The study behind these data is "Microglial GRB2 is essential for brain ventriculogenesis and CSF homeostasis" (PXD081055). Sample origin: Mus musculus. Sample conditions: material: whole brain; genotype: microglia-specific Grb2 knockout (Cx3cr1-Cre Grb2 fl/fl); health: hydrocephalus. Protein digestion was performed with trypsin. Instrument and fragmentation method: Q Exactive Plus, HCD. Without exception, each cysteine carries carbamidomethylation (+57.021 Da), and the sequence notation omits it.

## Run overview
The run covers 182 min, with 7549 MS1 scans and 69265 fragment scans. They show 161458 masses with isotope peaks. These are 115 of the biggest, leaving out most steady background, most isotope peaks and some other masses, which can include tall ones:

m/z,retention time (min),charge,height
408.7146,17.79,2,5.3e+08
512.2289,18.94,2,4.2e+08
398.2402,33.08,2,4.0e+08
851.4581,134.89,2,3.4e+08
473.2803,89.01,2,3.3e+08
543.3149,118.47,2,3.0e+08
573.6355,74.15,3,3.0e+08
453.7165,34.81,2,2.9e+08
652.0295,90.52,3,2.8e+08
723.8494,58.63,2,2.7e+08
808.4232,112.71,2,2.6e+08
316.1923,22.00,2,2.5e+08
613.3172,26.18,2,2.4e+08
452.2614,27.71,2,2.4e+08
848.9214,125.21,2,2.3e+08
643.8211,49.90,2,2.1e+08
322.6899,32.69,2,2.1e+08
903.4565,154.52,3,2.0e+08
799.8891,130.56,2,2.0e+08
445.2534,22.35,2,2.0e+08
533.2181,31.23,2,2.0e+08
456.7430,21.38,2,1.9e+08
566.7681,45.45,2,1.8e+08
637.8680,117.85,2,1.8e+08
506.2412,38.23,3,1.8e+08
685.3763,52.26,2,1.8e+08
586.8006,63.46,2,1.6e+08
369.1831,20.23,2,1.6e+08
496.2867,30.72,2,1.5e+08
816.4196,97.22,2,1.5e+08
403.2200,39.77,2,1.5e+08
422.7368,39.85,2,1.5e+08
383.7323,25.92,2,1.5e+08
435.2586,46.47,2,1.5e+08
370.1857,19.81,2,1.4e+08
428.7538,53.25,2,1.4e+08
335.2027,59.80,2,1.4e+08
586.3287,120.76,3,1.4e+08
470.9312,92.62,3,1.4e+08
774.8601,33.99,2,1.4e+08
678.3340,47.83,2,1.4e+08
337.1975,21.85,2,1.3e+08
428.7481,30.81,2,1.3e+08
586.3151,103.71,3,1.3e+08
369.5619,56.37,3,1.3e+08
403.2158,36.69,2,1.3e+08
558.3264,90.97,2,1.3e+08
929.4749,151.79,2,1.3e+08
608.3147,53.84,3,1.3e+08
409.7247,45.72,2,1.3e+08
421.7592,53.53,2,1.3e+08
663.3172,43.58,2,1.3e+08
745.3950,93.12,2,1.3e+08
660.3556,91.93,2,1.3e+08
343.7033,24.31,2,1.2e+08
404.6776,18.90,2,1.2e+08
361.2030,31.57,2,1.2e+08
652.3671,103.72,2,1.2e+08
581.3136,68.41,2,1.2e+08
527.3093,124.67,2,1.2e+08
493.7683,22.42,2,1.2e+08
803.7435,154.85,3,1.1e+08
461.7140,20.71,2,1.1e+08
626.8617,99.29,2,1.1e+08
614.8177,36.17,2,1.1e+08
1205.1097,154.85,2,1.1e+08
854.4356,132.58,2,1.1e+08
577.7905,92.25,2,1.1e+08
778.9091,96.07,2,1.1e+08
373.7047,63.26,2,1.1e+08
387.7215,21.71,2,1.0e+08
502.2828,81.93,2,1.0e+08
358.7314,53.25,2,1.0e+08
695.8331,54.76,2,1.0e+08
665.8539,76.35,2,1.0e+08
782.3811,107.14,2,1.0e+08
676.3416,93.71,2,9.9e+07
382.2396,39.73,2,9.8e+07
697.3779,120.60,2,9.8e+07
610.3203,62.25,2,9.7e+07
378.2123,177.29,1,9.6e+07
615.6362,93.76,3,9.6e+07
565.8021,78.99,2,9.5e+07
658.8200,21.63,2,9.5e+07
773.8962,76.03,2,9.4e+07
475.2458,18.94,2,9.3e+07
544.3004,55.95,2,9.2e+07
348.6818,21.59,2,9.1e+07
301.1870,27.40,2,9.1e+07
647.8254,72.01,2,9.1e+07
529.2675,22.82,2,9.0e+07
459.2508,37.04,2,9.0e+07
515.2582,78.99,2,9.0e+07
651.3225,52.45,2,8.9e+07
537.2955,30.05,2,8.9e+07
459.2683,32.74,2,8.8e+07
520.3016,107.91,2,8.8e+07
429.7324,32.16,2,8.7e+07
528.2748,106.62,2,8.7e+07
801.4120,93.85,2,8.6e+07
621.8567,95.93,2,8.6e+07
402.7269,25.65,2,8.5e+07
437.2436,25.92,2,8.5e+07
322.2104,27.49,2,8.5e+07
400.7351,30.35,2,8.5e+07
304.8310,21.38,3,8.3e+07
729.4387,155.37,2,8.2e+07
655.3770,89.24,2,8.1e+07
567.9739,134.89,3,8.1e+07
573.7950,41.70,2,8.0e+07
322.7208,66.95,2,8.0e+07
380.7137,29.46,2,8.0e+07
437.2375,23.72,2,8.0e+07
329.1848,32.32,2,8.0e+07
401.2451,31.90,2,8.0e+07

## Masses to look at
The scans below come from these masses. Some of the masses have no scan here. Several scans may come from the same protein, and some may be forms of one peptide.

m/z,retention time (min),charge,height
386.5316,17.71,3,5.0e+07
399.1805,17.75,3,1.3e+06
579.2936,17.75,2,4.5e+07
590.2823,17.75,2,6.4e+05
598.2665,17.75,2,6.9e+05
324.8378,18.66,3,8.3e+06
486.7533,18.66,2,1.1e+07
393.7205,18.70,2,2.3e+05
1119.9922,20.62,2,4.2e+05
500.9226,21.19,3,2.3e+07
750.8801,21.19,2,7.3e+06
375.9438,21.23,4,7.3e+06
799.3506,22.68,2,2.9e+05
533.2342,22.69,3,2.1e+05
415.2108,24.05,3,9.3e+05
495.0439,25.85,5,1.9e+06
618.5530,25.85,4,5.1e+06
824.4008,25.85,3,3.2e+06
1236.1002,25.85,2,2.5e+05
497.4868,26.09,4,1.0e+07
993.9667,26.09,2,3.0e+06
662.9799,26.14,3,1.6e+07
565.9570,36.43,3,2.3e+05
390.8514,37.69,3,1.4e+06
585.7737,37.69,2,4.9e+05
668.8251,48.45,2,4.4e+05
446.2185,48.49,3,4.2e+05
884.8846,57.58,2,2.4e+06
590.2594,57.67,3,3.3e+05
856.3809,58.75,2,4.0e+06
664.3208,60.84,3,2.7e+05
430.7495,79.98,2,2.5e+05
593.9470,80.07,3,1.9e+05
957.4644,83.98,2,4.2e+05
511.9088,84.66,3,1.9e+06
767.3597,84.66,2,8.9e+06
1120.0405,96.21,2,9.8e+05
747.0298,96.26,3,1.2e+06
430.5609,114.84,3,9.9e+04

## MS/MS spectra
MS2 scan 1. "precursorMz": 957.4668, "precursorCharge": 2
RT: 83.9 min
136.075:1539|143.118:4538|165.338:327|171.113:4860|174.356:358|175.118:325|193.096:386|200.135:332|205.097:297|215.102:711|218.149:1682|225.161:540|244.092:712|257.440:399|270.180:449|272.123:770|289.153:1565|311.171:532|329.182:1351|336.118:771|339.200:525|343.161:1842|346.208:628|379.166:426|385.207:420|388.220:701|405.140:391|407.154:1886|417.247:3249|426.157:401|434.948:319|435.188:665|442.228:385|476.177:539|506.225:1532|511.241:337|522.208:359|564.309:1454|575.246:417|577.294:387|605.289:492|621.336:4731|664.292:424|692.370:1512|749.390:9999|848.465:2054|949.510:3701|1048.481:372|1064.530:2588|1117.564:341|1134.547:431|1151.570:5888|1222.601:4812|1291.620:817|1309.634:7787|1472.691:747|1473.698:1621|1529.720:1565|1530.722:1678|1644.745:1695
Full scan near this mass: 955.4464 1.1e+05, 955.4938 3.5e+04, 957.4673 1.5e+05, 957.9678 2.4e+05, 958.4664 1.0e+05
Fragment matches: y2 +AK at 218.149 | y3 +Q at 346.208 | y4 +A at 417.247 | y5 +F at 564.309 | y6 +G at 621.336 | y7 +A at 692.370 | y8 +G at 749.390 | y9 +V at 848.465 | y10 +T at 949.510 | y11 +D at 1064.530 | y12 +S at 1151.570 | y13 +A at 1222.601 | y14 +S at 1309.634 | y15 +Y at 1472.691 | y16 +G at 1529.720 | y17 +N[Deamidated] at 1644.745 | b2 +AV at 171.113 | b3 +V at 270.180 | b4 +N[Deamidated] at 385.207 | b5 +G at 442.228 | b6 +Y at 605.289 | y3-NH3 at 329.182 | y12-NH3 at 1134.547 | y14-H2O at 1291.620 | a2 at 143.118 | a6 at 577.294 | int GF at 205.097 | int VN[Deamidated] at 215.102 | int VN[Deamidated]G at 272.123 | int N[Deamidated]GY at 336.118 | int VN[Deamidated]GY at 435.188 | immonium Y at 136.075 | y16 isotope at 1530.722
Ranking:
1. AVVN[Deamidated]GYSASDTVGAGFAQAK | 99%

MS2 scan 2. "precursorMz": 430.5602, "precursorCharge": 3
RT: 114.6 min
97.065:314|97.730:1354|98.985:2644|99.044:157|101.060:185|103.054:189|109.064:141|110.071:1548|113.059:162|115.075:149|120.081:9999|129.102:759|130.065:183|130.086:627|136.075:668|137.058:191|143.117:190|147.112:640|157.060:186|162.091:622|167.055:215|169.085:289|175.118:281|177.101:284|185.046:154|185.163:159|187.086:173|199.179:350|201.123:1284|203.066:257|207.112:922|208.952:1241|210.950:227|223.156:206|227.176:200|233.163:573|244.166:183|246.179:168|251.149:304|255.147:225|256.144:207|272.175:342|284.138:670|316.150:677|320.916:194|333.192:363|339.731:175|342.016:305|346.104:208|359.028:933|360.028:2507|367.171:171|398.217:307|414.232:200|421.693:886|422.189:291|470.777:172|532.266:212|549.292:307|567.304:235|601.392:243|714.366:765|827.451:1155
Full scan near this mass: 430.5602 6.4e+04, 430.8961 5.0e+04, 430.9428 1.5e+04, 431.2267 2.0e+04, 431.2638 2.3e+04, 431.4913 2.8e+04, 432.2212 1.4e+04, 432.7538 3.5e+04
Fragment matches: y1 +K at 147.112 | y2 +W at 333.192 | y4 +HP at 567.304 | y5 +F at 714.366 | y6 +I at 827.451 | y6^2+ at 414.232 | y7^2+ +I at 470.777 | y1-H2O at 129.102 | y1-NH3 at 130.086 | y4-H2O at 549.292 | a2 at 207.112 | int II-CO at 199.179 | int SD at 203.066 | int II at 227.176 | int PW-CO at 256.144 | int PW at 284.138 | int SDI at 316.150 | int IFH at 398.217 | immonium H at 110.071 | immonium F at 120.081
Ranking:
1. FSDIIFHPWK | 99%

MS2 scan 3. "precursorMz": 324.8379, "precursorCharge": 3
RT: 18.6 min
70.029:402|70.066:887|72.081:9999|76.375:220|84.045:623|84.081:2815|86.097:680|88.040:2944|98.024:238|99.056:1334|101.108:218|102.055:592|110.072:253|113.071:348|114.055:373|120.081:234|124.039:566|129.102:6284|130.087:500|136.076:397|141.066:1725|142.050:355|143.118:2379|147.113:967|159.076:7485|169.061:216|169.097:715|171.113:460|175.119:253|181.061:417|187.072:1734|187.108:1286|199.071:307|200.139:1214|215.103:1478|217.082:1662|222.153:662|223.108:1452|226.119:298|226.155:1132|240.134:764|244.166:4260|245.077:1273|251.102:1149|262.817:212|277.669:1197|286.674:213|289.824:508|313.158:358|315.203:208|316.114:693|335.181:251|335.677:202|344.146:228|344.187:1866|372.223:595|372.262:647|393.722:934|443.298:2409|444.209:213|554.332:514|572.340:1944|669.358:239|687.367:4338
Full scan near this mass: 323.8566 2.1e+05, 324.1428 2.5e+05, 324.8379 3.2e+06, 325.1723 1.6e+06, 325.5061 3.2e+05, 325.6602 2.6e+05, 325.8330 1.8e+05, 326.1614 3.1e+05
Fragment matches: y1 +K at 147.113 | y2 +P at 244.166 | y3 +K at 372.262 | y4 +A at 443.298 | y4^2+ at 222.153 | y5 +E at 572.340 | y5^2+ at 286.674 | y6 +D at 687.367 | y6^2+ at 344.187 | y7^2+ +V at 393.722 | y7^3+ at 262.817 | b2 +DA at 187.072 | y1-H2O at 129.102 | y1-NH3 at 130.087 | y2-H2O at 226.155 | y5-H2O at 554.332 | y5-H2O^2+ at 277.669 | y6-H2O at 669.358 | y6-H2O^2+ at 335.181 | y6-NH3^2+ at 335.677 | b2-H2O at 169.061 | a1 at 88.040 | a2 at 159.076 | int AV-CO at 143.118 | int AV at 171.113 | int VD-CO at 187.108 | int AK at 200.139 | int VD at 215.103 | int DE-CO at 217.082 | int DE at 245.077 | int DEA at 316.114 | int VDE at 344.146 | int DEAK at 444.209 | immonium P at 70.066 | immonium V at 72.081 | immonium E-H2O at 84.045 | immonium K-NH3 at 84.081 | immonium K at 101.108 | immonium E at 102.055
Ranking:
1. DAVDEAKPK | 99%

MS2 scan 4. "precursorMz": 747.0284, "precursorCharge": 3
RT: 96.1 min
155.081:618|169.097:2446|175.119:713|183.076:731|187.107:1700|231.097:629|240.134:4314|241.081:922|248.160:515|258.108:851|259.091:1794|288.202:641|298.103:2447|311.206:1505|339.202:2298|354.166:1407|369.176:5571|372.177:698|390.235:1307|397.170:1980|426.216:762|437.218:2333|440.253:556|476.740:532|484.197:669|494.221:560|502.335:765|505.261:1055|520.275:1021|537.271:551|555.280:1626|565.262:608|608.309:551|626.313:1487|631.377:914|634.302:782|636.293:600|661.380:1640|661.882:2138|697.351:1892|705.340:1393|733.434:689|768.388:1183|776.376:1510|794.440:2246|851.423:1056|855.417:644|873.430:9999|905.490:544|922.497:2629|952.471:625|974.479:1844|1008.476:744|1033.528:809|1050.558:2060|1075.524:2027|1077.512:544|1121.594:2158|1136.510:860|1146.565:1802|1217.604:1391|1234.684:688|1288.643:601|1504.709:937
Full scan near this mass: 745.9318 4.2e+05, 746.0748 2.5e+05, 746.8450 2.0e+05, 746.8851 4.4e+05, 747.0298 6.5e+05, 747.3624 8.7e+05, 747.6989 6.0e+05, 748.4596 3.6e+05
Fragment matches: y2 +TK at 248.160 | y4 +AA at 390.235 | y5 +D at 505.261 | y6 +E at 634.302 | y7 +A at 705.340 | y8 +A at 776.376 | y9 +P at 873.430 | y9^2+ at 437.218 | y10 +T at 974.479 | y11 +T at 1075.524 | y12 +A at 1146.565 | y13 +A at 1217.604 | y14 +A at 1288.643 | y16 +TD at 1504.709 | b2 +[Gln->pyro-Glu]-QA at 183.076 | b3 +D at 298.103 | b4 +V at 397.170 | b5 +P at 494.221 | b6 +A at 565.262 | b7 +A at 636.293 | y4-NH3^2+ at 187.107 | y9-H2O at 855.417 | a2 at 155.081 | a4 at 369.176 | int PA at 169.097 | int PAA at 240.134 | int DAA at 258.108 | int VPAA at 339.202 | int PAAVT at 440.253 | int PAAVTD at 555.280
Ranking:
1. [Gln->pyro-Glu]-QADVPAAVTDAAATTPAAEDAATK | 99%
Another precursor seems to contribute: EELAQQYETILR, 2+, precursor 746.89. Ions: y1 at 175.119 | b2 at 259.091 | y2 at 288.202 | b3 at 372.177 | y4 at 502.335 | y5 at 631.377 | y6 at 794.440 | y7 at 922.497 | y8 at 1050.558 | y9 at 1121.594 | y10 at 1234.684

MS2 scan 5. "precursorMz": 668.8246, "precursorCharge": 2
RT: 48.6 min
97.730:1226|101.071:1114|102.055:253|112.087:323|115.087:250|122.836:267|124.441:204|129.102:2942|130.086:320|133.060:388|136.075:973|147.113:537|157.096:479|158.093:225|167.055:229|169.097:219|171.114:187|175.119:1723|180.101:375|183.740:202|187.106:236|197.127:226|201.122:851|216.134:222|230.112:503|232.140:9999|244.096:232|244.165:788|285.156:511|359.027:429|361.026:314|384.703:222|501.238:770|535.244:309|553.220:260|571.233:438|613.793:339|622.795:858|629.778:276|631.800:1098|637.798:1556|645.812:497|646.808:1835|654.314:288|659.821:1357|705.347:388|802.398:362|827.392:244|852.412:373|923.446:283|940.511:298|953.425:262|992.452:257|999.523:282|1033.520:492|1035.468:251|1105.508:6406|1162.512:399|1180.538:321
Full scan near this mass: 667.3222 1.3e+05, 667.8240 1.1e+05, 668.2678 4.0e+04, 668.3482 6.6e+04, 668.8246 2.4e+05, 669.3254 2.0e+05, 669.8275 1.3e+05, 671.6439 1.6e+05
Fragment matches: y1 +R at 175.119 | y2 +G at 232.140 | y5 +PGD at 501.238 | y8 +TIS at 802.398 | y9 +E[Cation:Na] at 953.425 | y11 +QV at 1180.538 | b2 +GV at 157.096 | b3 +Q at 285.156 | b5 +VE[Cation:Na] at 535.244 | b11 at 1105.508 | b12 +G at 1162.512 | y1-NH3 at 158.093 | y6-NH3 at 571.233 | y10-NH3 at 1035.468 | y12-NH3^2+ at 631.800 | a2 at 129.102 | precursor-H2O^2+ at 659.821 | int IS at 201.122 | immonium Q at 101.071 | immonium R-NH3 at 112.087
Ranking:
1. GVQVETISPGDGR, carrying a sodium ion in place of a proton (+21.982 Da) at an undetermined site | 90%

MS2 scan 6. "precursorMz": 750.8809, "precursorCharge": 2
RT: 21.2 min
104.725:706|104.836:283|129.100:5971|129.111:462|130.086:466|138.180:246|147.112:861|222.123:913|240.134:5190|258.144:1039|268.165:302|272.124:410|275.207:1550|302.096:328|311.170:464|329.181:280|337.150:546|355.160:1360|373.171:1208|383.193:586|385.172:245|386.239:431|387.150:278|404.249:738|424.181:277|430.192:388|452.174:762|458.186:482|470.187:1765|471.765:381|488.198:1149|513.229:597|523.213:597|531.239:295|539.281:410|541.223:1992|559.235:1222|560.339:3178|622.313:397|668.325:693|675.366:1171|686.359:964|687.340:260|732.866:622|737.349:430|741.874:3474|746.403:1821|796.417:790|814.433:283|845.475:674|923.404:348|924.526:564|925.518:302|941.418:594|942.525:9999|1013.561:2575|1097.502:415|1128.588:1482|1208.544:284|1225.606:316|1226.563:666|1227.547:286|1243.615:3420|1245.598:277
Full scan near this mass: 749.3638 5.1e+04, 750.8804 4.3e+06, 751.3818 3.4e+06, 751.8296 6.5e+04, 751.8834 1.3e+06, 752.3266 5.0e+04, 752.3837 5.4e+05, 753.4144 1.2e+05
Fragment matches: y1 +K at 147.112 | y2 +K at 275.207 | y3 +E at 404.249 | y5 +GV at 560.339 | y6 +D at 675.366 | y7 +A at 746.403 | y8 +V at 845.475 | y9 +P at 942.525 | y9^2+ at 471.765 | y10 +A at 1013.561 | y11 +D at 1128.588 | y12 +D at 1243.615 | y12^2+ at 622.313 | y13^2+ +K at 686.359 | b2 +EK at 258.144 | b3 +D at 373.171 | b4 +D at 488.198 | b5 +A at 559.235 | b9 at 941.418 | b11 +GV at 1097.502 | y1-H2O at 129.100 | y1-NH3 at 130.086 | y3-H2O at 386.239 | y12-H2O at 1225.606 | b2-H2O at 240.134 | b3-H2O at 355.160 | b4-H2O at 470.187 | b5-H2O at 541.223 | b7-H2O at 737.349 | b9-H2O at 923.404 | b12-H2O at 1208.544 | a5 at 531.239 | precursor-H2O^2+ at 741.874 | int APV at 268.165 | int DGV at 272.124 | int DDA at 302.096 | int DAPV at 383.193 | int KDDA at 430.192 | int PVADGV at 539.281
Ranking:
1. EKDDAPVADGVEKK | 99%

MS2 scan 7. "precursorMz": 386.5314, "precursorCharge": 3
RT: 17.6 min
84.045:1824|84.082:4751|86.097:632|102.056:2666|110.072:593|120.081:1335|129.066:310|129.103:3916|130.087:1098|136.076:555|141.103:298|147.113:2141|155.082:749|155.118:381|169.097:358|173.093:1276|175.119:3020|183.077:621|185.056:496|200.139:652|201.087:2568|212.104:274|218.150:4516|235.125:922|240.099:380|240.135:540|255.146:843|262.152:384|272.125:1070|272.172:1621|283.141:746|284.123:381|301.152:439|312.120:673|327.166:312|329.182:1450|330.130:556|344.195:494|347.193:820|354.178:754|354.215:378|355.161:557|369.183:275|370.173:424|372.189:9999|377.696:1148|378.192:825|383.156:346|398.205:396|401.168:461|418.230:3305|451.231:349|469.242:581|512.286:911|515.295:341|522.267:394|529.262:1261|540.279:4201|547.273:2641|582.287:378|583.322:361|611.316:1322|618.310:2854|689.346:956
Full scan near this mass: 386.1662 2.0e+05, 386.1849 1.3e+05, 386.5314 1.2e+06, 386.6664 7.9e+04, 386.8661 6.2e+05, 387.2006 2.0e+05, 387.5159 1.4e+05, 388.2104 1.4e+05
Fragment matches: y1 +K at 147.113 | y2 +A at 218.150 | y3 +E at 347.193 | y4 +A at 418.230 | y5 +E at 547.273 | y6 +A at 618.310 | y7 +A at 689.346 | b3 +KGD at 301.152 | b4 +A at 372.189 | b5 +P at 469.242 | b5^2+ at 235.125 | b6 +A at 540.279 | b7 +A at 611.316 | y1-H2O at 129.103 | y1-NH3 at 130.087 | y2-H2O at 200.139 | y3-H2O at 329.182 | y5-H2O at 529.262 | b2-NH3 at 169.097 | b3-H2O at 283.141 | b3-NH3 at 284.123 | b4-H2O at 354.178 | b4-NH3 at 355.161 | b5-H2O at 451.231 | b6-H2O at 522.267 | a4 at 344.195 | a6 at 512.286 | a7 at 583.322 | int AE-CO at 173.093 | int AE-H2O at 183.077 | int AE at 201.087 | int APA at 240.135 | int AAE at 272.125 | int EAE-H2O at 312.120 | int EAE at 330.130 | int AEAE at 401.168 | immonium E-H2O at 84.045 | immonium K-NH3 at 84.082 | immonium E at 102.056
Ranking:
1. KGDAPAAEAEAK | 99%

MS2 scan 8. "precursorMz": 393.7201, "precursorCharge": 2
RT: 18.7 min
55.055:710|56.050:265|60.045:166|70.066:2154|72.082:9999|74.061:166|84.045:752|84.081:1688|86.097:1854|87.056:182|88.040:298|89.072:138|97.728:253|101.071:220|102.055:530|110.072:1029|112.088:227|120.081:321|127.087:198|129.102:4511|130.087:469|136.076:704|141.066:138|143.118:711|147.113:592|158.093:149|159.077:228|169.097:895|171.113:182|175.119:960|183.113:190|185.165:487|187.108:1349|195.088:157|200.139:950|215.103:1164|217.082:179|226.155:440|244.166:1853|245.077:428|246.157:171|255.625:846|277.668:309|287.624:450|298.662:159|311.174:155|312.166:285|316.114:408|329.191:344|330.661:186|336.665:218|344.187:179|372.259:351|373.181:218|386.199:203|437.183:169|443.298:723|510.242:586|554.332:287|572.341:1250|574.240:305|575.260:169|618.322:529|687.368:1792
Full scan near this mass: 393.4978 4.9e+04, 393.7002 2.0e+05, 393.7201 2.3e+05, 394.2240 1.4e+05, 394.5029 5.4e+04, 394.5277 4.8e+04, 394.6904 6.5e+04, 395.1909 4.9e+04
Against scan 3, the neutral mass is about 186.07 Da lighter. Shared peaks include scan 3's y1, y2, y3, y4, y5, y6 and y6^2+.
Fragment matches: y1 +K at 147.113 | y2 +P at 244.166 | y3 +K at 372.259 | y4 +A at 443.298 | y5 +E at 572.341 | y6 +D at 687.368 | y6^2+ at 344.187 | b2 +VD at 215.103 | y1-H2O at 129.102 | y1-NH3 at 130.087 | y2-H2O at 226.155 | y5-H2O at 554.332 | y5-H2O^2+ at 277.668 | a2 at 187.108 | int AK at 200.139 | int DE-CO at 217.082 | int DE at 245.077 | int DEA at 316.114 | immonium P at 70.066 | immonium V at 72.082 | immonium E-H2O at 84.045 | immonium K-NH3 at 84.081 | immonium D at 88.040 | immonium E at 102.055
Ranking:
1. VDEAKPK | 99%

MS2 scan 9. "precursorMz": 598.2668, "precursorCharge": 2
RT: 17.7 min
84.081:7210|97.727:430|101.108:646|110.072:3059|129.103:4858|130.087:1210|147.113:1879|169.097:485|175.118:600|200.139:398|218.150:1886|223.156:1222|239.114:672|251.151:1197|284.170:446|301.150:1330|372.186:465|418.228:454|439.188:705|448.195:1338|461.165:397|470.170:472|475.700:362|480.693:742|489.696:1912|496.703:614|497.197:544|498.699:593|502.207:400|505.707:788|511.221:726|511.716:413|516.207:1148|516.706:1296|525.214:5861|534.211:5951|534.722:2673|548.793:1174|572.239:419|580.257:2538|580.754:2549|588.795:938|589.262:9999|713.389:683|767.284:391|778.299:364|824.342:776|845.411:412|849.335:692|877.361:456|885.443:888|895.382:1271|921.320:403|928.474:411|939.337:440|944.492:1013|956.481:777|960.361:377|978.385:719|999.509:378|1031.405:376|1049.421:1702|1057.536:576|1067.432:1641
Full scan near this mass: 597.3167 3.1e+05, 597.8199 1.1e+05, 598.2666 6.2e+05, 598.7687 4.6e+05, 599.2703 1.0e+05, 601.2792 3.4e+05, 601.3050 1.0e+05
Compared with scan 7, this peptide measures about 37.95 Da heavier. Shared peaks include scan 7's b3, b4, y1, y2 and y4.
Fragment matches: y1 +K at 147.113 | y2 +A at 218.150 | y4 +AE at 418.228 | y8 at 824.342 | y9 +A at 895.382 | y9^2+ at 448.195 | y10^2+ +D at 505.707 | y11 +G at 1067.432 | b3 +KGD at 301.150 | b4 +A at 372.186 | b8 at 778.299 | b9 +A at 849.335 | b10 +E at 978.385 | b10^2+ at 489.696 | b11 +A at 1049.421 | b11^2+ at 525.214 | y1-H2O at 129.103 | y1-NH3 at 130.087 | y2-H2O at 200.139 | y9-H2O^2+ at 439.188 | y10-H2O^2+ at 496.703 | y10-NH3^2+ at 497.197 | b2-NH3 at 169.097 | b10-H2O^2+ at 480.693 | b11-H2O at 1031.405 | b11-H2O^2+ at 516.207 | b11-NH3^2+ at 516.706 | a1 at 101.108 | precursor-H2O^2+ at 589.262 | immonium K-NH3 at 84.081
Ranking:
1. KGDAPAAEAEAK plus a calcium ion in place of two protons (+37.947 Da), site not determined | 90%

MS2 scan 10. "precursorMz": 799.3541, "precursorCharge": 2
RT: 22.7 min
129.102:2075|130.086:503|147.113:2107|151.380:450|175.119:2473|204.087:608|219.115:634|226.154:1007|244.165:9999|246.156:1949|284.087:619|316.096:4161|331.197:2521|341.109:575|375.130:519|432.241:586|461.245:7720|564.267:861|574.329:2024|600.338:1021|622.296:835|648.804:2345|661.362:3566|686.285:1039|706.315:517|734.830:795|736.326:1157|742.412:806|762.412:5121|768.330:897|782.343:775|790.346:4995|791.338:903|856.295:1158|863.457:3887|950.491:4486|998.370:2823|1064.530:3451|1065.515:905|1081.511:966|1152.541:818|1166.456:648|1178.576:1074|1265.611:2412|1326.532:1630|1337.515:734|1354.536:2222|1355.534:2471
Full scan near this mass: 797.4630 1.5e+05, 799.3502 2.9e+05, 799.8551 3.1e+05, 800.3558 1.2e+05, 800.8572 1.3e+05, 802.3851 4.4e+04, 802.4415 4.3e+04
Fragment matches: y1 +K at 147.113 | y2 +P at 244.165 | y3 +S at 331.197 | y4 +T at 432.241 | y6 +PA at 600.338 | y8 +AA at 742.412 | y11 +TTD[Cation:Na] at 1081.511 | y12 +A at 1152.541 | y14^2+ +GS at 648.804 | y15^2+ +D at 706.315 | y16^2+ +G at 734.830 | b9 at 856.295 | b11 +AA at 998.370 | b13 +PA at 1166.456 | b15 +TS at 1354.536 | y1-H2O at 129.102 | y1-NH3 at 130.086 | y2-H2O at 226.154 | b3-H2O at 284.087 | b4-H2O at 341.109 | precursor-H2O^2+ at 790.346 | b15 isotope at 1355.534
Ranking:
1. EGDGSATTDAAPATSPK + a sodium ion in place of a proton (+21.982 Da) (site open) | 90%

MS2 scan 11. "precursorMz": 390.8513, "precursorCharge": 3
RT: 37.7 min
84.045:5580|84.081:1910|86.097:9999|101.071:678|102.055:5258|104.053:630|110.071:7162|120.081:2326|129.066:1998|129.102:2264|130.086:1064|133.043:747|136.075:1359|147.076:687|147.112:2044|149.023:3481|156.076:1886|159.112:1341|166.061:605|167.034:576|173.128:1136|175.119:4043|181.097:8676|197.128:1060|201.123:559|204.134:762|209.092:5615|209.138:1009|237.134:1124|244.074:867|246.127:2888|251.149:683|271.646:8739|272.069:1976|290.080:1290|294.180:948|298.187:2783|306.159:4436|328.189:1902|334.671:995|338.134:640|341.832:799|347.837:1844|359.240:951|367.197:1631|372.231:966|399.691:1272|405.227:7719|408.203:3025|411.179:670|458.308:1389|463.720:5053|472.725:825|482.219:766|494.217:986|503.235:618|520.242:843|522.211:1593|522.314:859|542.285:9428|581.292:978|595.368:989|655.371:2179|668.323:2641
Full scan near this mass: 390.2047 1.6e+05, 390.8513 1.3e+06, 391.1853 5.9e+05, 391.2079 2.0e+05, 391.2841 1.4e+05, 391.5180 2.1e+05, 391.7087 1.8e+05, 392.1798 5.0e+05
Fragment matches: y1 +R at 175.119 | y2 +M at 306.159 | y3 +V at 405.227 | y4 +H at 542.285 | y4^2+ at 271.646 | y5 +I at 655.371 | y5^2+ at 328.189 | y6^2+ +C at 408.203 | y7^2+ +E at 472.725 | y8^3+ +P at 347.837 | y6-NH3^2+ at 399.691 | y7-H2O^2+ at 463.720 | b2-H2O at 209.092 | b3-H2O at 338.134 | a1 at 102.055 | int HV-CO at 209.138 | int HV at 237.134 | int IH at 251.149 | int EC-H2O at 272.069 | int EC at 290.080 | int CIH at 411.179 | immonium E-H2O at 84.045 | immonium L/I at 86.097 | immonium M at 104.053 | immonium H at 110.071 | immonium C(cam) at 133.043
Ranking:
1. EPECIHVMR | 99%

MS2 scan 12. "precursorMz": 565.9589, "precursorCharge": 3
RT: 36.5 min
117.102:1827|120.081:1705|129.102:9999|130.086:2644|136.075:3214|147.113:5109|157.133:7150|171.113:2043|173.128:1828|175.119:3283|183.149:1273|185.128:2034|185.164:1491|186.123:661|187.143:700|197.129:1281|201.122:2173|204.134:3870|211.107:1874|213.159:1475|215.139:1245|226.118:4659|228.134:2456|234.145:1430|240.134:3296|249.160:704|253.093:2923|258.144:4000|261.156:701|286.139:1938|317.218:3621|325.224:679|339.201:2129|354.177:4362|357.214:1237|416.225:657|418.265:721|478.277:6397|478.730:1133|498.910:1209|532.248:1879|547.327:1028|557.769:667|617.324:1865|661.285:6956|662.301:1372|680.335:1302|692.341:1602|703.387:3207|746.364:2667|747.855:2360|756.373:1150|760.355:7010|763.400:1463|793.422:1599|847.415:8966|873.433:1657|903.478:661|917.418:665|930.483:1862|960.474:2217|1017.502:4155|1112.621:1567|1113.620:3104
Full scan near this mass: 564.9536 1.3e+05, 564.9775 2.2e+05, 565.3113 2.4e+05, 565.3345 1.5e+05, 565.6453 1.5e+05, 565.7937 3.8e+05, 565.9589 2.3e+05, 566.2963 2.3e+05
Fragment matches: y1 +K at 147.113 | y2 +S at 234.145 | y6 at 680.335 | y7 +L at 793.422 | y8 +H at 930.483 | y13^2+ at 692.341 | y14^2+ +Q at 756.373 | b2 +AI at 185.128 | y1-H2O at 129.102 | y1-NH3 at 130.086 | y14-NH3^2+ at 747.855 | a2 at 157.133 | immonium F at 120.081
Ranking:
1. AIQGATSHHLGQNFSK | 90%
Another precursor seems to contribute: LGSLVENNER, 2+, precursor 565.79. Ions: b2 at 171.113 | y1 at 175.119 | b3 at 258.144 | y4 at 532.248 | y5 at 661.285 | y6 at 760.355 | y8 at 960.474

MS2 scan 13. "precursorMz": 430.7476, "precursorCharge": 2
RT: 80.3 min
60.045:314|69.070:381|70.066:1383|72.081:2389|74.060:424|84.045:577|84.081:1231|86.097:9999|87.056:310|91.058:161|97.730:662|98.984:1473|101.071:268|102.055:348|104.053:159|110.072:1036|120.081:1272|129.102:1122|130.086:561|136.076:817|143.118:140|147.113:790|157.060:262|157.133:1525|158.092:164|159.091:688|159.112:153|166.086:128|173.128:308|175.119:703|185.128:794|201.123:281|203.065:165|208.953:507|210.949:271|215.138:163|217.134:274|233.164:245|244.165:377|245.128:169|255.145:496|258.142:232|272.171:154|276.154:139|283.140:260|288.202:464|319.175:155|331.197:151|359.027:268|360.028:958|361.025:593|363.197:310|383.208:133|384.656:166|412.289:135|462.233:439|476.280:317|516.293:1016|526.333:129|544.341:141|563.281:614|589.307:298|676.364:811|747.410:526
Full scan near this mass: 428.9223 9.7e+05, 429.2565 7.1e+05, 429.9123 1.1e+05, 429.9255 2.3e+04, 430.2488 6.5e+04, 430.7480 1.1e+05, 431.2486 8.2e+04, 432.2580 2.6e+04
Fragment matches: y1 +K at 147.113 | y2 +E at 276.154 | y3 +W at 462.233 | y4 +T at 563.281 | y5 +L at 676.364 | b2 +LA at 185.128 | y1-H2O at 129.102 | y1-NH3 at 130.086 | y2-H2O at 258.142 | a2 at 157.133 | int LT at 215.138 | immonium T at 74.060 | immonium E-H2O at 84.045 | immonium K-NH3 at 84.081 | immonium L/I at 86.097 | immonium E at 102.055 | immonium W at 159.091
Ranking:
1. LALTWEK | 99%

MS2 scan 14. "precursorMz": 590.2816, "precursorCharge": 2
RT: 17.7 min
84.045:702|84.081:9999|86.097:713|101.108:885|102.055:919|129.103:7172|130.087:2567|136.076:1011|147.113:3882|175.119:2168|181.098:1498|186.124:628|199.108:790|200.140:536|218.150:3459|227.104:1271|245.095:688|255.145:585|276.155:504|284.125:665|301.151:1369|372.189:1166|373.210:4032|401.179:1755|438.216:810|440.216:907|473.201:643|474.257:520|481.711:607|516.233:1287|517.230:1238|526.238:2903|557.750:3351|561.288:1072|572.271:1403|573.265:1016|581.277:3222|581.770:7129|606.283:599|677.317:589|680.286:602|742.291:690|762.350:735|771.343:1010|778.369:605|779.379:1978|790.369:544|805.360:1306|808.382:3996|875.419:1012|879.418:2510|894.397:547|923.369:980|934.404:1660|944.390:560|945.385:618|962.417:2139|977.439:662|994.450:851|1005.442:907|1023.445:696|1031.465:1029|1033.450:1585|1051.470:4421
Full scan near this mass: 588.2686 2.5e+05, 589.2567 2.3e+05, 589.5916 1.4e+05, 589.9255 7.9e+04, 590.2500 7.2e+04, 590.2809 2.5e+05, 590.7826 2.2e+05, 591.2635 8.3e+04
Compared with scan 7, the neutral mass is about 21.98 Da heavier. Shared peaks include that scan's b3, b4, y1 and y2.
Fragment matches: y1 +K at 147.113 | y2 +A at 218.150 | y8 at 808.382 | y9 +A at 879.418 | y9^2+ at 440.216 | y10 +D at 994.450 | y11 +G at 1051.470 | y11^2+ at 526.238 | b2 +KG at 186.124 | b3 +D at 301.151 | b4 +A at 372.189 | b8 at 762.350 | b10 +AE at 962.417 | b10^2+ at 481.711 | b11 +A at 1033.450 | b11^2+ at 517.230 | y1-H2O at 129.103 | y1-NH3 at 130.087 | y2-H2O at 200.140 | y8-H2O at 790.369 | b3-NH3 at 284.125 | b10-NH3 at 945.385 | b10-NH3^2+ at 473.201 | a1 at 101.108 | precursor-H2O^2+ at 581.277 | precursor-NH3^2+ at 581.770 | immonium E-H2O at 84.045 | immonium K-NH3 at 84.081 | immonium E at 102.055
Ranking:
1. KGDAPAAEAEAK, carrying a sodium ion in place of a proton (+21.982 Da) at an undetermined site | 90%

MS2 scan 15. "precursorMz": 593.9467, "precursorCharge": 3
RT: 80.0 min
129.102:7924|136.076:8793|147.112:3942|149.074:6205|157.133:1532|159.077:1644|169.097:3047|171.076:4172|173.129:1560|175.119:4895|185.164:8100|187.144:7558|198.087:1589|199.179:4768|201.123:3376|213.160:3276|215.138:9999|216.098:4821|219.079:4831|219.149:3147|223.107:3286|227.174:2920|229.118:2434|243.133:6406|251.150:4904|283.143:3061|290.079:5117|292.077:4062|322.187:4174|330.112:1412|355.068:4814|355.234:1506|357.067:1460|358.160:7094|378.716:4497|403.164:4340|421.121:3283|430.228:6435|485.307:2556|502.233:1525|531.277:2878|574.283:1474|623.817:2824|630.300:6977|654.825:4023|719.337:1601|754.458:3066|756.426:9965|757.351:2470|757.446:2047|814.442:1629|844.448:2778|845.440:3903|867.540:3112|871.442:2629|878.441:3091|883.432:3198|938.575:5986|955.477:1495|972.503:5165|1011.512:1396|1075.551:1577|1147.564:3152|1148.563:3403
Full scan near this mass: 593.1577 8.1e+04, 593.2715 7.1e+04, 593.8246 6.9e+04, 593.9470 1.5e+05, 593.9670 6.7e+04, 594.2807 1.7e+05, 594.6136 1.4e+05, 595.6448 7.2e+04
Fragment matches: y1 +K at 147.112 | y4 +PGE at 430.228 | y5 +T at 531.277 | y7 +PK at 756.426 | y7^2+ at 378.716 | y8 +D at 871.442 | y10 +FE at 1147.564 | y10^2+ at 574.283 | y11^2+ +V at 623.817 | b2 +MC at 292.077 | b3 +E at 421.121 | y1-H2O at 129.102 | y10 isotope at 1148.563
Ranking:
1. MCEIVFEDPKTPGEK | 99%

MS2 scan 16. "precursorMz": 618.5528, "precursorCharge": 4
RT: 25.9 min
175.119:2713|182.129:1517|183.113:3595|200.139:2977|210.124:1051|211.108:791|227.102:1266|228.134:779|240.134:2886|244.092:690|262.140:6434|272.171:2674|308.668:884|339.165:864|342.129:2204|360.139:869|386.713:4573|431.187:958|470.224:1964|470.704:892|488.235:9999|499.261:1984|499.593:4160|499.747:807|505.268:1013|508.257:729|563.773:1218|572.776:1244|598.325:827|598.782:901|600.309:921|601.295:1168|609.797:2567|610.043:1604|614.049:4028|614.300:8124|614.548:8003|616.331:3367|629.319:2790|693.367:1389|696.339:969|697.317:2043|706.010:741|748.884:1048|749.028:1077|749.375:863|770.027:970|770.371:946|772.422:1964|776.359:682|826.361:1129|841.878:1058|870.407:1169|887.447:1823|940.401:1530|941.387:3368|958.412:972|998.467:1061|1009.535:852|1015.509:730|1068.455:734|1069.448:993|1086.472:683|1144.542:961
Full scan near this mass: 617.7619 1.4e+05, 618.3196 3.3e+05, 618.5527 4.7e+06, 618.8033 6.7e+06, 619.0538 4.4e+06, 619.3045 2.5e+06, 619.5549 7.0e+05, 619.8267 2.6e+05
Fragment matches: y2 +DK at 262.140 | y4 +PE at 488.235 | y5 +K at 616.331 | y5^2+ at 308.668 | y7 +GV at 772.422 | y7^2+ at 386.713 | y8 +D at 887.447 | y9 +Q at 1015.509 | y9^2+ at 508.257 | y10 +E at 1144.542 | y10^2+ at 572.776 | y11^2+ +I at 629.319 | y12^2+ +K at 693.367 | y13^3+ +Q at 505.268 | b2 +QV at 228.134 | b8 at 958.412 | b9 +Q at 1086.472 | y4-H2O at 470.224 | y5-H2O at 598.325 | y9-NH3^2+ at 499.747 | y10-H2O^2+ at 563.773 | y13-NH3^2+ at 748.884 | b2-H2O at 210.124 | b2-NH3 at 211.108 | b3-H2O at 339.165 | b6-NH3 at 697.317 | b7-NH3 at 826.361 | b8-H2O at 940.401 | b8-NH3 at 941.387 | b8-H2O^2+ at 470.704 | b9-H2O at 1068.455 | b9-NH3 at 1069.448 | b10-H2O^2+ at 598.782 | b14-NH3^2+ at 841.878 | a2 at 200.139 | precursor-H2O^4+ at 614.049 | precursor-NH3^4+ at 614.300 | int PE at 227.102 | int DQ at 244.092 | int PED at 342.129 | precursor-NH3^4+ isotope at 614.548
Ranking:
1. QVEKNDEDQKIEQDGVKPEDK | 99%

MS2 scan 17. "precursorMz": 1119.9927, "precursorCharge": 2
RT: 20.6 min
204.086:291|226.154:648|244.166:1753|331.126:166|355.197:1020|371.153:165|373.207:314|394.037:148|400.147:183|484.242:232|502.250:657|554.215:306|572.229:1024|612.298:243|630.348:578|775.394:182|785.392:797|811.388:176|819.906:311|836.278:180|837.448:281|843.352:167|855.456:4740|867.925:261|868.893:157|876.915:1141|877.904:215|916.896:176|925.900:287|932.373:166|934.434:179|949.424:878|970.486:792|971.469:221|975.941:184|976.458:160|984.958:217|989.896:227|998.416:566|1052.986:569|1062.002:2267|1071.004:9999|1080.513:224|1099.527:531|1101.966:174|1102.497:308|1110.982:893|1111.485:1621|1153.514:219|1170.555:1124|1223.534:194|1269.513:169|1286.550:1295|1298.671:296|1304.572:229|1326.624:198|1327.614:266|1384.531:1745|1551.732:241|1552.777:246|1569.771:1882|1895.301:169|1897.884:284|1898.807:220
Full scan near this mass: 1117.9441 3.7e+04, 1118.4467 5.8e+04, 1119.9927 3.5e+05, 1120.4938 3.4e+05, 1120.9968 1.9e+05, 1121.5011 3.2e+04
Fragment matches: none
Ranking: no peptide assigned

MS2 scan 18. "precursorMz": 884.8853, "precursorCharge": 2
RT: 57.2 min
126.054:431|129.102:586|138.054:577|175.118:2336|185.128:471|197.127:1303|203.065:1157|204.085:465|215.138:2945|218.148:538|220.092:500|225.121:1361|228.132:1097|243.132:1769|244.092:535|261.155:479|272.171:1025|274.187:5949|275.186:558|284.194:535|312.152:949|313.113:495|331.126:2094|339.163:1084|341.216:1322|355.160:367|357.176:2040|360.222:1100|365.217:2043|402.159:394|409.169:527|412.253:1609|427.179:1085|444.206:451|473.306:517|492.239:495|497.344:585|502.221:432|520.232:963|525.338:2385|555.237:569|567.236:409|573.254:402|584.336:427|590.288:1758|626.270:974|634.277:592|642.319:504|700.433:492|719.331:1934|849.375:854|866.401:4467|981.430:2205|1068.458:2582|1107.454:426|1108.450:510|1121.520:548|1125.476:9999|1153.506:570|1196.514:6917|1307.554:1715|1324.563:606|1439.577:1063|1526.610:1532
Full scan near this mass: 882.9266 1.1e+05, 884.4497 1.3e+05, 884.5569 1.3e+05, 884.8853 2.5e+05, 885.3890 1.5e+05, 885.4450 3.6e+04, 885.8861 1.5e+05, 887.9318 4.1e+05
Fragment matches: y1 +R at 175.118 | y2 +V at 274.187 | y5 +NSD at 590.288 | y6 +E at 719.331 | y7 +F at 866.401 | y8 +D at 981.430 | y9 +S at 1068.458 | y10 +G at 1125.476 | y11 +A at 1196.514 | y12 +Q at 1324.563 | y13 +D at 1439.577 | y14 +S at 1526.610 | b2 +EL at 243.132 | b5 +SDQ at 573.254 | y7-NH3 at 849.375 | y10-H2O at 1107.454 | y10-NH3 at 1108.450 | y12-NH3 at 1307.554 | b2-H2O at 225.121 | b3-H2O at 312.152 | b4-H2O at 427.179 | b5-H2O at 555.237 | b6-H2O at 626.270 | a2 at 215.138 | int SD at 203.065 | int DQ at 244.092 | int SDQ-H2O at 313.113 | int SDQ at 331.126 | int SDQA at 402.159 | int LSDQ at 444.206
Ranking:
1. ELSDQAGSDFENSDVR | 99%

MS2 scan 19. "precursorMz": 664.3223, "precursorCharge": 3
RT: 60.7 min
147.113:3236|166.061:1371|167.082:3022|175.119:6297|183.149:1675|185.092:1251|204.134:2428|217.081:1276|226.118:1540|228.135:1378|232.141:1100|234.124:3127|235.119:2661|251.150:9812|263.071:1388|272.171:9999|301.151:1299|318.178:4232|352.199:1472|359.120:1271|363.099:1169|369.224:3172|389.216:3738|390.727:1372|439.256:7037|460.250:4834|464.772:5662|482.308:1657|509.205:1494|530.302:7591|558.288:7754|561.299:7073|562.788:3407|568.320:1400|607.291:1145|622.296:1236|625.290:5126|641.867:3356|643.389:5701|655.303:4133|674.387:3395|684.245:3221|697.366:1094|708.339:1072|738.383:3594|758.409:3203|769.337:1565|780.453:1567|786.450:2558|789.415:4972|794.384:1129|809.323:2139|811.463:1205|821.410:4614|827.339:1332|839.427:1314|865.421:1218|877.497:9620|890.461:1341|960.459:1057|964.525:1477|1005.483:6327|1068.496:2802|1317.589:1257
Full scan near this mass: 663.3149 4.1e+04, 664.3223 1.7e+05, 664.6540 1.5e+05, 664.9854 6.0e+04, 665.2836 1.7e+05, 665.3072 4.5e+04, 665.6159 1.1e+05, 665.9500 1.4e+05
Fragment matches: y1 +K at 147.113 | y2 +G at 204.134 | y3 +N at 318.178 | y4 +A at 389.216 | y5 +A at 460.250 | y6 +T at 561.299 | y7 +L at 674.387 | y8 +D at 789.415 | y9 +T at 890.461 | y10 +D at 1005.483 | b2 +LH at 251.150 | b3 +T at 352.199 | b6 +TGD at 625.290 | b7 +L at 738.383 | b8 +T at 839.427 | b12 at 1317.589 | y3-NH3 at 301.151 | b6-H2O at 607.291 | b8-H2O at 821.410
Ranking:
1. LHTTGDLTM[Oxidation]DTDLTAANGK | 90%

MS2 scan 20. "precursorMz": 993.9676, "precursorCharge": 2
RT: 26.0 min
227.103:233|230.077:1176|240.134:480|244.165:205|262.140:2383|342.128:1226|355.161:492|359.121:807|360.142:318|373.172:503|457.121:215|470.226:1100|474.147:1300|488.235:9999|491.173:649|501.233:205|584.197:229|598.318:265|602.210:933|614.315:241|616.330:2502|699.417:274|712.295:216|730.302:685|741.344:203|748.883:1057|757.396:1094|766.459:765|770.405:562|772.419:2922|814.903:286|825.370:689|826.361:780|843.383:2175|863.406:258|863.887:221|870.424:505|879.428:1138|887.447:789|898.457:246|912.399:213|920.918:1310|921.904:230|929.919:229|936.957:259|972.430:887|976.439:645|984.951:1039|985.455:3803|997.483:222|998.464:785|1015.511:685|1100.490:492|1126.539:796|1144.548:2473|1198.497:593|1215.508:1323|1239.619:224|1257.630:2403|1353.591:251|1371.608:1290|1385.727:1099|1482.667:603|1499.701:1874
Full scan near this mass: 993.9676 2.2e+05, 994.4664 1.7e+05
Against scan 16, the neutral mass is about 484.26 Da lighter. Shared peaks include that scan's y2, y4, y5, y7, y8, y9 and y10. Shifted by that mass: scan 16's b8 to 474.147 (b4 here), b9 to 602.210 (b5 here).
Fragment matches: y2 +DK at 262.140 | y4 +PE at 488.235 | y5 +K at 616.330 | y7 +GV at 772.419 | y8 +D at 887.447 | y9 +Q at 1015.511 | y10 +E at 1144.548 | y11 +I at 1257.630 | y12 +K at 1385.727 | y13^2+ +Q at 757.396 | y14^2+ +D at 814.903 | y15^2+ +E at 879.428 | y16^2+ +D at 936.957 | b2 +ND at 230.077 | b3 +E at 359.121 | b4 +D at 474.147 | b5 +Q at 602.210 | b6 +K at 730.302 | b7 +I at 843.383 | b8 +E at 972.430 | b9 +Q at 1100.490 | b10 +D at 1215.508 | b12 +GV at 1371.608 | b13 +K at 1499.701 | b15^2+ +PE at 863.406 | b16^2+ +D at 920.918 | y3-H2O at 373.172 | y4-H2O at 470.226 | y5-H2O at 598.318 | y8-NH3 at 870.424 | y9-H2O at 997.483 | y10-H2O at 1126.539 | y11-H2O at 1239.619 | y13-NH3^2+ at 748.883 | b4-NH3 at 457.121 | b5-H2O at 584.197 | b6-H2O at 712.295 | b7-H2O at 825.370 | b7-NH3 at 826.361 | b10-NH3 at 1198.497 | b12-H2O at 1353.591 | b13-NH3 at 1482.667 | b13-H2O^2+ at 741.344 | b16-NH3^2+ at 912.399 | precursor-H2O^2+ at 984.951 | precursor-NH3^2+ at 985.455 | int PE at 227.103 | int PED at 342.128 | int EDQK at 501.233
Ranking:
1. NDEDQKIEQDGVKPEDK | 99%

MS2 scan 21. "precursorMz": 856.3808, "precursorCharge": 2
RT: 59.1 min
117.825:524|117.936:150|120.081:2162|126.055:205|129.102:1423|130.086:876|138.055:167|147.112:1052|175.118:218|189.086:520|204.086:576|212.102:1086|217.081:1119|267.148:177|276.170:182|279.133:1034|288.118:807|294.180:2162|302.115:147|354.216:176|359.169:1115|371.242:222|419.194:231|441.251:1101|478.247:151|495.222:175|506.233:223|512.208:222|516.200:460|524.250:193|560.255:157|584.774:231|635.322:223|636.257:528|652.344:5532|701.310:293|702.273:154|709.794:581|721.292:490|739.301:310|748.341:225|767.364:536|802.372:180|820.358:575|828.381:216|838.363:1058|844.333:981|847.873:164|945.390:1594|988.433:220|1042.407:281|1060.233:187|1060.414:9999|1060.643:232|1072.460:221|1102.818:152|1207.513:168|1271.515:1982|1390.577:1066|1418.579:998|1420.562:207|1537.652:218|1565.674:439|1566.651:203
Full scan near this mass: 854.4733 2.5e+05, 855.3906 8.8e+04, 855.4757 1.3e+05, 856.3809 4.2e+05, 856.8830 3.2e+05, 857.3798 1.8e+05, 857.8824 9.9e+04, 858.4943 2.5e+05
Fragment matches: none
Ranking: unidentified

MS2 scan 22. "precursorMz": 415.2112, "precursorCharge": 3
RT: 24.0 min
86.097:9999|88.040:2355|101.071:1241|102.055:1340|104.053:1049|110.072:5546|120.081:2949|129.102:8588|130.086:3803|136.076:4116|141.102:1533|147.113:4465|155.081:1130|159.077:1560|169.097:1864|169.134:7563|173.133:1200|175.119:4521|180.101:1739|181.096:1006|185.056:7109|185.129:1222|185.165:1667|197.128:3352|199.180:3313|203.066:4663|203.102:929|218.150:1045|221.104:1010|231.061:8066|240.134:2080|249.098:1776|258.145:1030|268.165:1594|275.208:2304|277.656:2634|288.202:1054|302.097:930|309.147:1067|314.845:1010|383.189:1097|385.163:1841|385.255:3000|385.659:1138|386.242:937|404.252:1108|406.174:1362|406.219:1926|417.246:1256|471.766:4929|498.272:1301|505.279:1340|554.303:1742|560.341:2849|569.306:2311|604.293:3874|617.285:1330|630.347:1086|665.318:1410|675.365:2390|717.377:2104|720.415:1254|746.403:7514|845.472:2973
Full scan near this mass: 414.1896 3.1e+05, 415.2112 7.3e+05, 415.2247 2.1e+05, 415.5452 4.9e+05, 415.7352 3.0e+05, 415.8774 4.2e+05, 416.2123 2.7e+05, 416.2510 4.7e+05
Against scan 6, the neutral mass is about 257.14 Da lighter. Shared peaks include scan 6's y1, y2, y3, y5, y6, y7, y8 and y9^2+. Moved by the same mass: scan 6's b4 to 231.061 (b2 here), b5 to 302.097 (b3 here).
Fragment matches: y1 +K at 147.113 | y2 +K at 275.208 | y3 +E at 404.252 | y5 +GV at 560.341 | y6 +D at 675.365 | y7 +A at 746.403 | y8 +V at 845.472 | y9^2+ +P at 471.766 | y9^3+ at 314.845 | b2 +DD at 231.061 | b3 +A at 302.097 | y1-H2O at 129.102 | y1-NH3 at 130.086 | y3-H2O at 386.242 | a1 at 88.040 | a2 at 203.066 | int APV at 268.165 | immonium E at 102.055
Ranking:
1. DDAPVADGVEKK | 99%

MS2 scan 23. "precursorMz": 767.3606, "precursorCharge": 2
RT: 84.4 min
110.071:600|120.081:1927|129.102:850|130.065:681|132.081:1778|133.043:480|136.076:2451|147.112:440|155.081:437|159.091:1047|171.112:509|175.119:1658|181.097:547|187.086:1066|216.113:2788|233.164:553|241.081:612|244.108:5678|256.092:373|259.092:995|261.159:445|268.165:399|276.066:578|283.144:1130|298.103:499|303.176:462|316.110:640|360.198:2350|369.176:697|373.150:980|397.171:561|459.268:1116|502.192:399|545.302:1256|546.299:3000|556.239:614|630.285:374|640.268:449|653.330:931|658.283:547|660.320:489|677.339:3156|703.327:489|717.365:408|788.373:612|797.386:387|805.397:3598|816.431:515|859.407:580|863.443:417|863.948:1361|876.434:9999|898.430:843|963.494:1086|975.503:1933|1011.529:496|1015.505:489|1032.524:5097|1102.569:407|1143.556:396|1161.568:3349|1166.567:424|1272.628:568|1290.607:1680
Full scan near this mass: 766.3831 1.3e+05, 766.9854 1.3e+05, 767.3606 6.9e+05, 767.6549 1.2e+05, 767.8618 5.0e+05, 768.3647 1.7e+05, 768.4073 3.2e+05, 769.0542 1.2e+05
Fragment matches: y1 +R at 175.119 | y2 +Q at 303.176 | y3 +G at 360.198 | y4 +V at 459.268 | y5 +S at 546.299 | y6 +M at 677.339 | y7 +Q at 805.397 | y8 +A at 876.434 | y9 +V at 975.503 | y10 +G at 1032.524 | y11 +E at 1161.568 | y12 +E at 1290.607 | b2 +GW at 244.108 | b3 +E at 373.150 | b4 +E at 502.192 | b6 +GV at 658.283 | y7-NH3 at 788.373 | y8-NH3 at 859.407 | y10-NH3 at 1015.505 | y11-H2O at 1143.556 | b6-H2O at 640.268 | a2 at 216.113 | a6 at 630.285 | int VA at 171.112 | int EE-H2O at 241.081 | int EE at 259.092 | immonium W at 159.091
Ranking:
1. GWEEGVAQMSVGQR | 99%

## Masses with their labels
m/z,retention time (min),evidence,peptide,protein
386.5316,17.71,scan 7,KGDAPAAEAEAK,Gap43
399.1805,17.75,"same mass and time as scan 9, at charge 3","KGDAPAAEAEAK plus a calcium ion in place of two protons (+37.947 Da), site not determined",Gap43
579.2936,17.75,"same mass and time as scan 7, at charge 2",KGDAPAAEAEAK,Gap43
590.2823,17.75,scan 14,"KGDAPAAEAEAK and a sodium ion in place of a proton (+21.982 Da), position not fixed by the fragments",Gap43
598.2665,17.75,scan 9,KGDAPAAEAEAK with a calcium ion in place of two protons (+37.947 Da) (unlocalised),Gap43
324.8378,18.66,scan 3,DAVDEAKPK,Gap43
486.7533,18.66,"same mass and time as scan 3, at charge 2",DAVDEAKPK,Gap43
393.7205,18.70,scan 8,VDEAKPK,Gap43
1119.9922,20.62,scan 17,unknown,-
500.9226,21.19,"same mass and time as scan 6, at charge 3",EKDDAPVADGVEKK,Gap43
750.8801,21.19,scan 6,EKDDAPVADGVEKK,Gap43
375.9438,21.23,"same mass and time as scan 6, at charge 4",EKDDAPVADGVEKK,Gap43
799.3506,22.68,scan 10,EGDGSATTDAAPATSPK with a sodium ion in place of a proton (+21.982 Da); the site is not settled,Gap43
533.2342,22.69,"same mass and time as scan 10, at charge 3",EGDGSATTDAAPATSPK with a sodium ion in place of a proton (+21.982 Da); the site is not settled,Gap43
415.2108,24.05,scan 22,DDAPVADGVEKK,Gap43
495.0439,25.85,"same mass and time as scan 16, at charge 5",QVEKNDEDQKIEQDGVKPEDK,Gap43
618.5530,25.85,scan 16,QVEKNDEDQKIEQDGVKPEDK,Gap43
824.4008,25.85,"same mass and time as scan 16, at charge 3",QVEKNDEDQKIEQDGVKPEDK,Gap43
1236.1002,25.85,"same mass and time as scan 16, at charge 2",QVEKNDEDQKIEQDGVKPEDK,Gap43
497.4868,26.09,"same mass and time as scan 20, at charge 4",NDEDQKIEQDGVKPEDK,Gap43
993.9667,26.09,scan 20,NDEDQKIEQDGVKPEDK,Gap43
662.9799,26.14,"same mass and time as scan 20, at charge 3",NDEDQKIEQDGVKPEDK,Gap43
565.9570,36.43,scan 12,AIQGATSHHLGQNFSK,Eprs1
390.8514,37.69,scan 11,EPECIHVMR,Hspa12a
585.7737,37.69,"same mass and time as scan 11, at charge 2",EPECIHVMR,Hspa12a
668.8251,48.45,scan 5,GVQVETISPGDGR with a sodium ion in place of a proton (+21.982 Da) (unlocalised),Fkbp1a
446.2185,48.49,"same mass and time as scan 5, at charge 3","GVQVETISPGDGR, carrying a sodium ion in place of a proton (+21.982 Da) at an undetermined site",Fkbp1a
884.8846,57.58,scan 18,ELSDQAGSDFENSDVR,Hspa12a
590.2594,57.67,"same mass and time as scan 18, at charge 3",ELSDQAGSDFENSDVR,Hspa12a
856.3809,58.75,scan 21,unknown,-
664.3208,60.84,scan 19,LHTTGDLTM[Oxidation]DTDLTAANGK,Hspa12a
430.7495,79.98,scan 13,LALTWEK,Rapgef4
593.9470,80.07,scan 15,MCEIVFEDPKTPGEK,Eprs1
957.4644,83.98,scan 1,AVVN[Deamidated]GYSASDTVGAGFAQAK,Hspa12a
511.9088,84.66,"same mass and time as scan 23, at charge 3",GWEEGVAQMSVGQR,Fkbp1a
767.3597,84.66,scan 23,GWEEGVAQMSVGQR,Fkbp1a
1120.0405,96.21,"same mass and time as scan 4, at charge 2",[Gln->pyro-Glu]-QADVPAAVTDAAATTPAAEDAATK,Gap43
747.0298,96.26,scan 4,[Gln->pyro-Glu]-QADVPAAVTDAAATTPAAEDAATK,Gap43
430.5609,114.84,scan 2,FSDIIFHPWK,Gramd1b

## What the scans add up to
- Scans 1, 11, 18 and 19: 4 peptides of Heat shock 70 kDa protein 12A (Hspa12a, Q8K0U4). These scans cover residues 77-85, 143-161, 183-198 and 261-280 of its 675 residues.
- Scans 3, 4, 6, 7, 8, 9, 10, 14, 16, 20 and 22: 9 peptides of Neuromodulin (Gap43, P06837). These scans cover residues 10-30, 56-98, 158-181 and 200-208 of its 227 residues.
- Scans 5 and 23: 2 peptides of Peptidyl-prolyl cis-trans isomerase FKBP1A (Fkbp1a, P26883). These scans cover residues 2-14 and 59-72 of its 108 residues.
- Scans 12 and 15: 2 peptides of Bifunctional glutamate/proline--tRNA ligase (Eprs1, Q8CGC7). These scans cover residues 1235-1265 of its 1512 residues.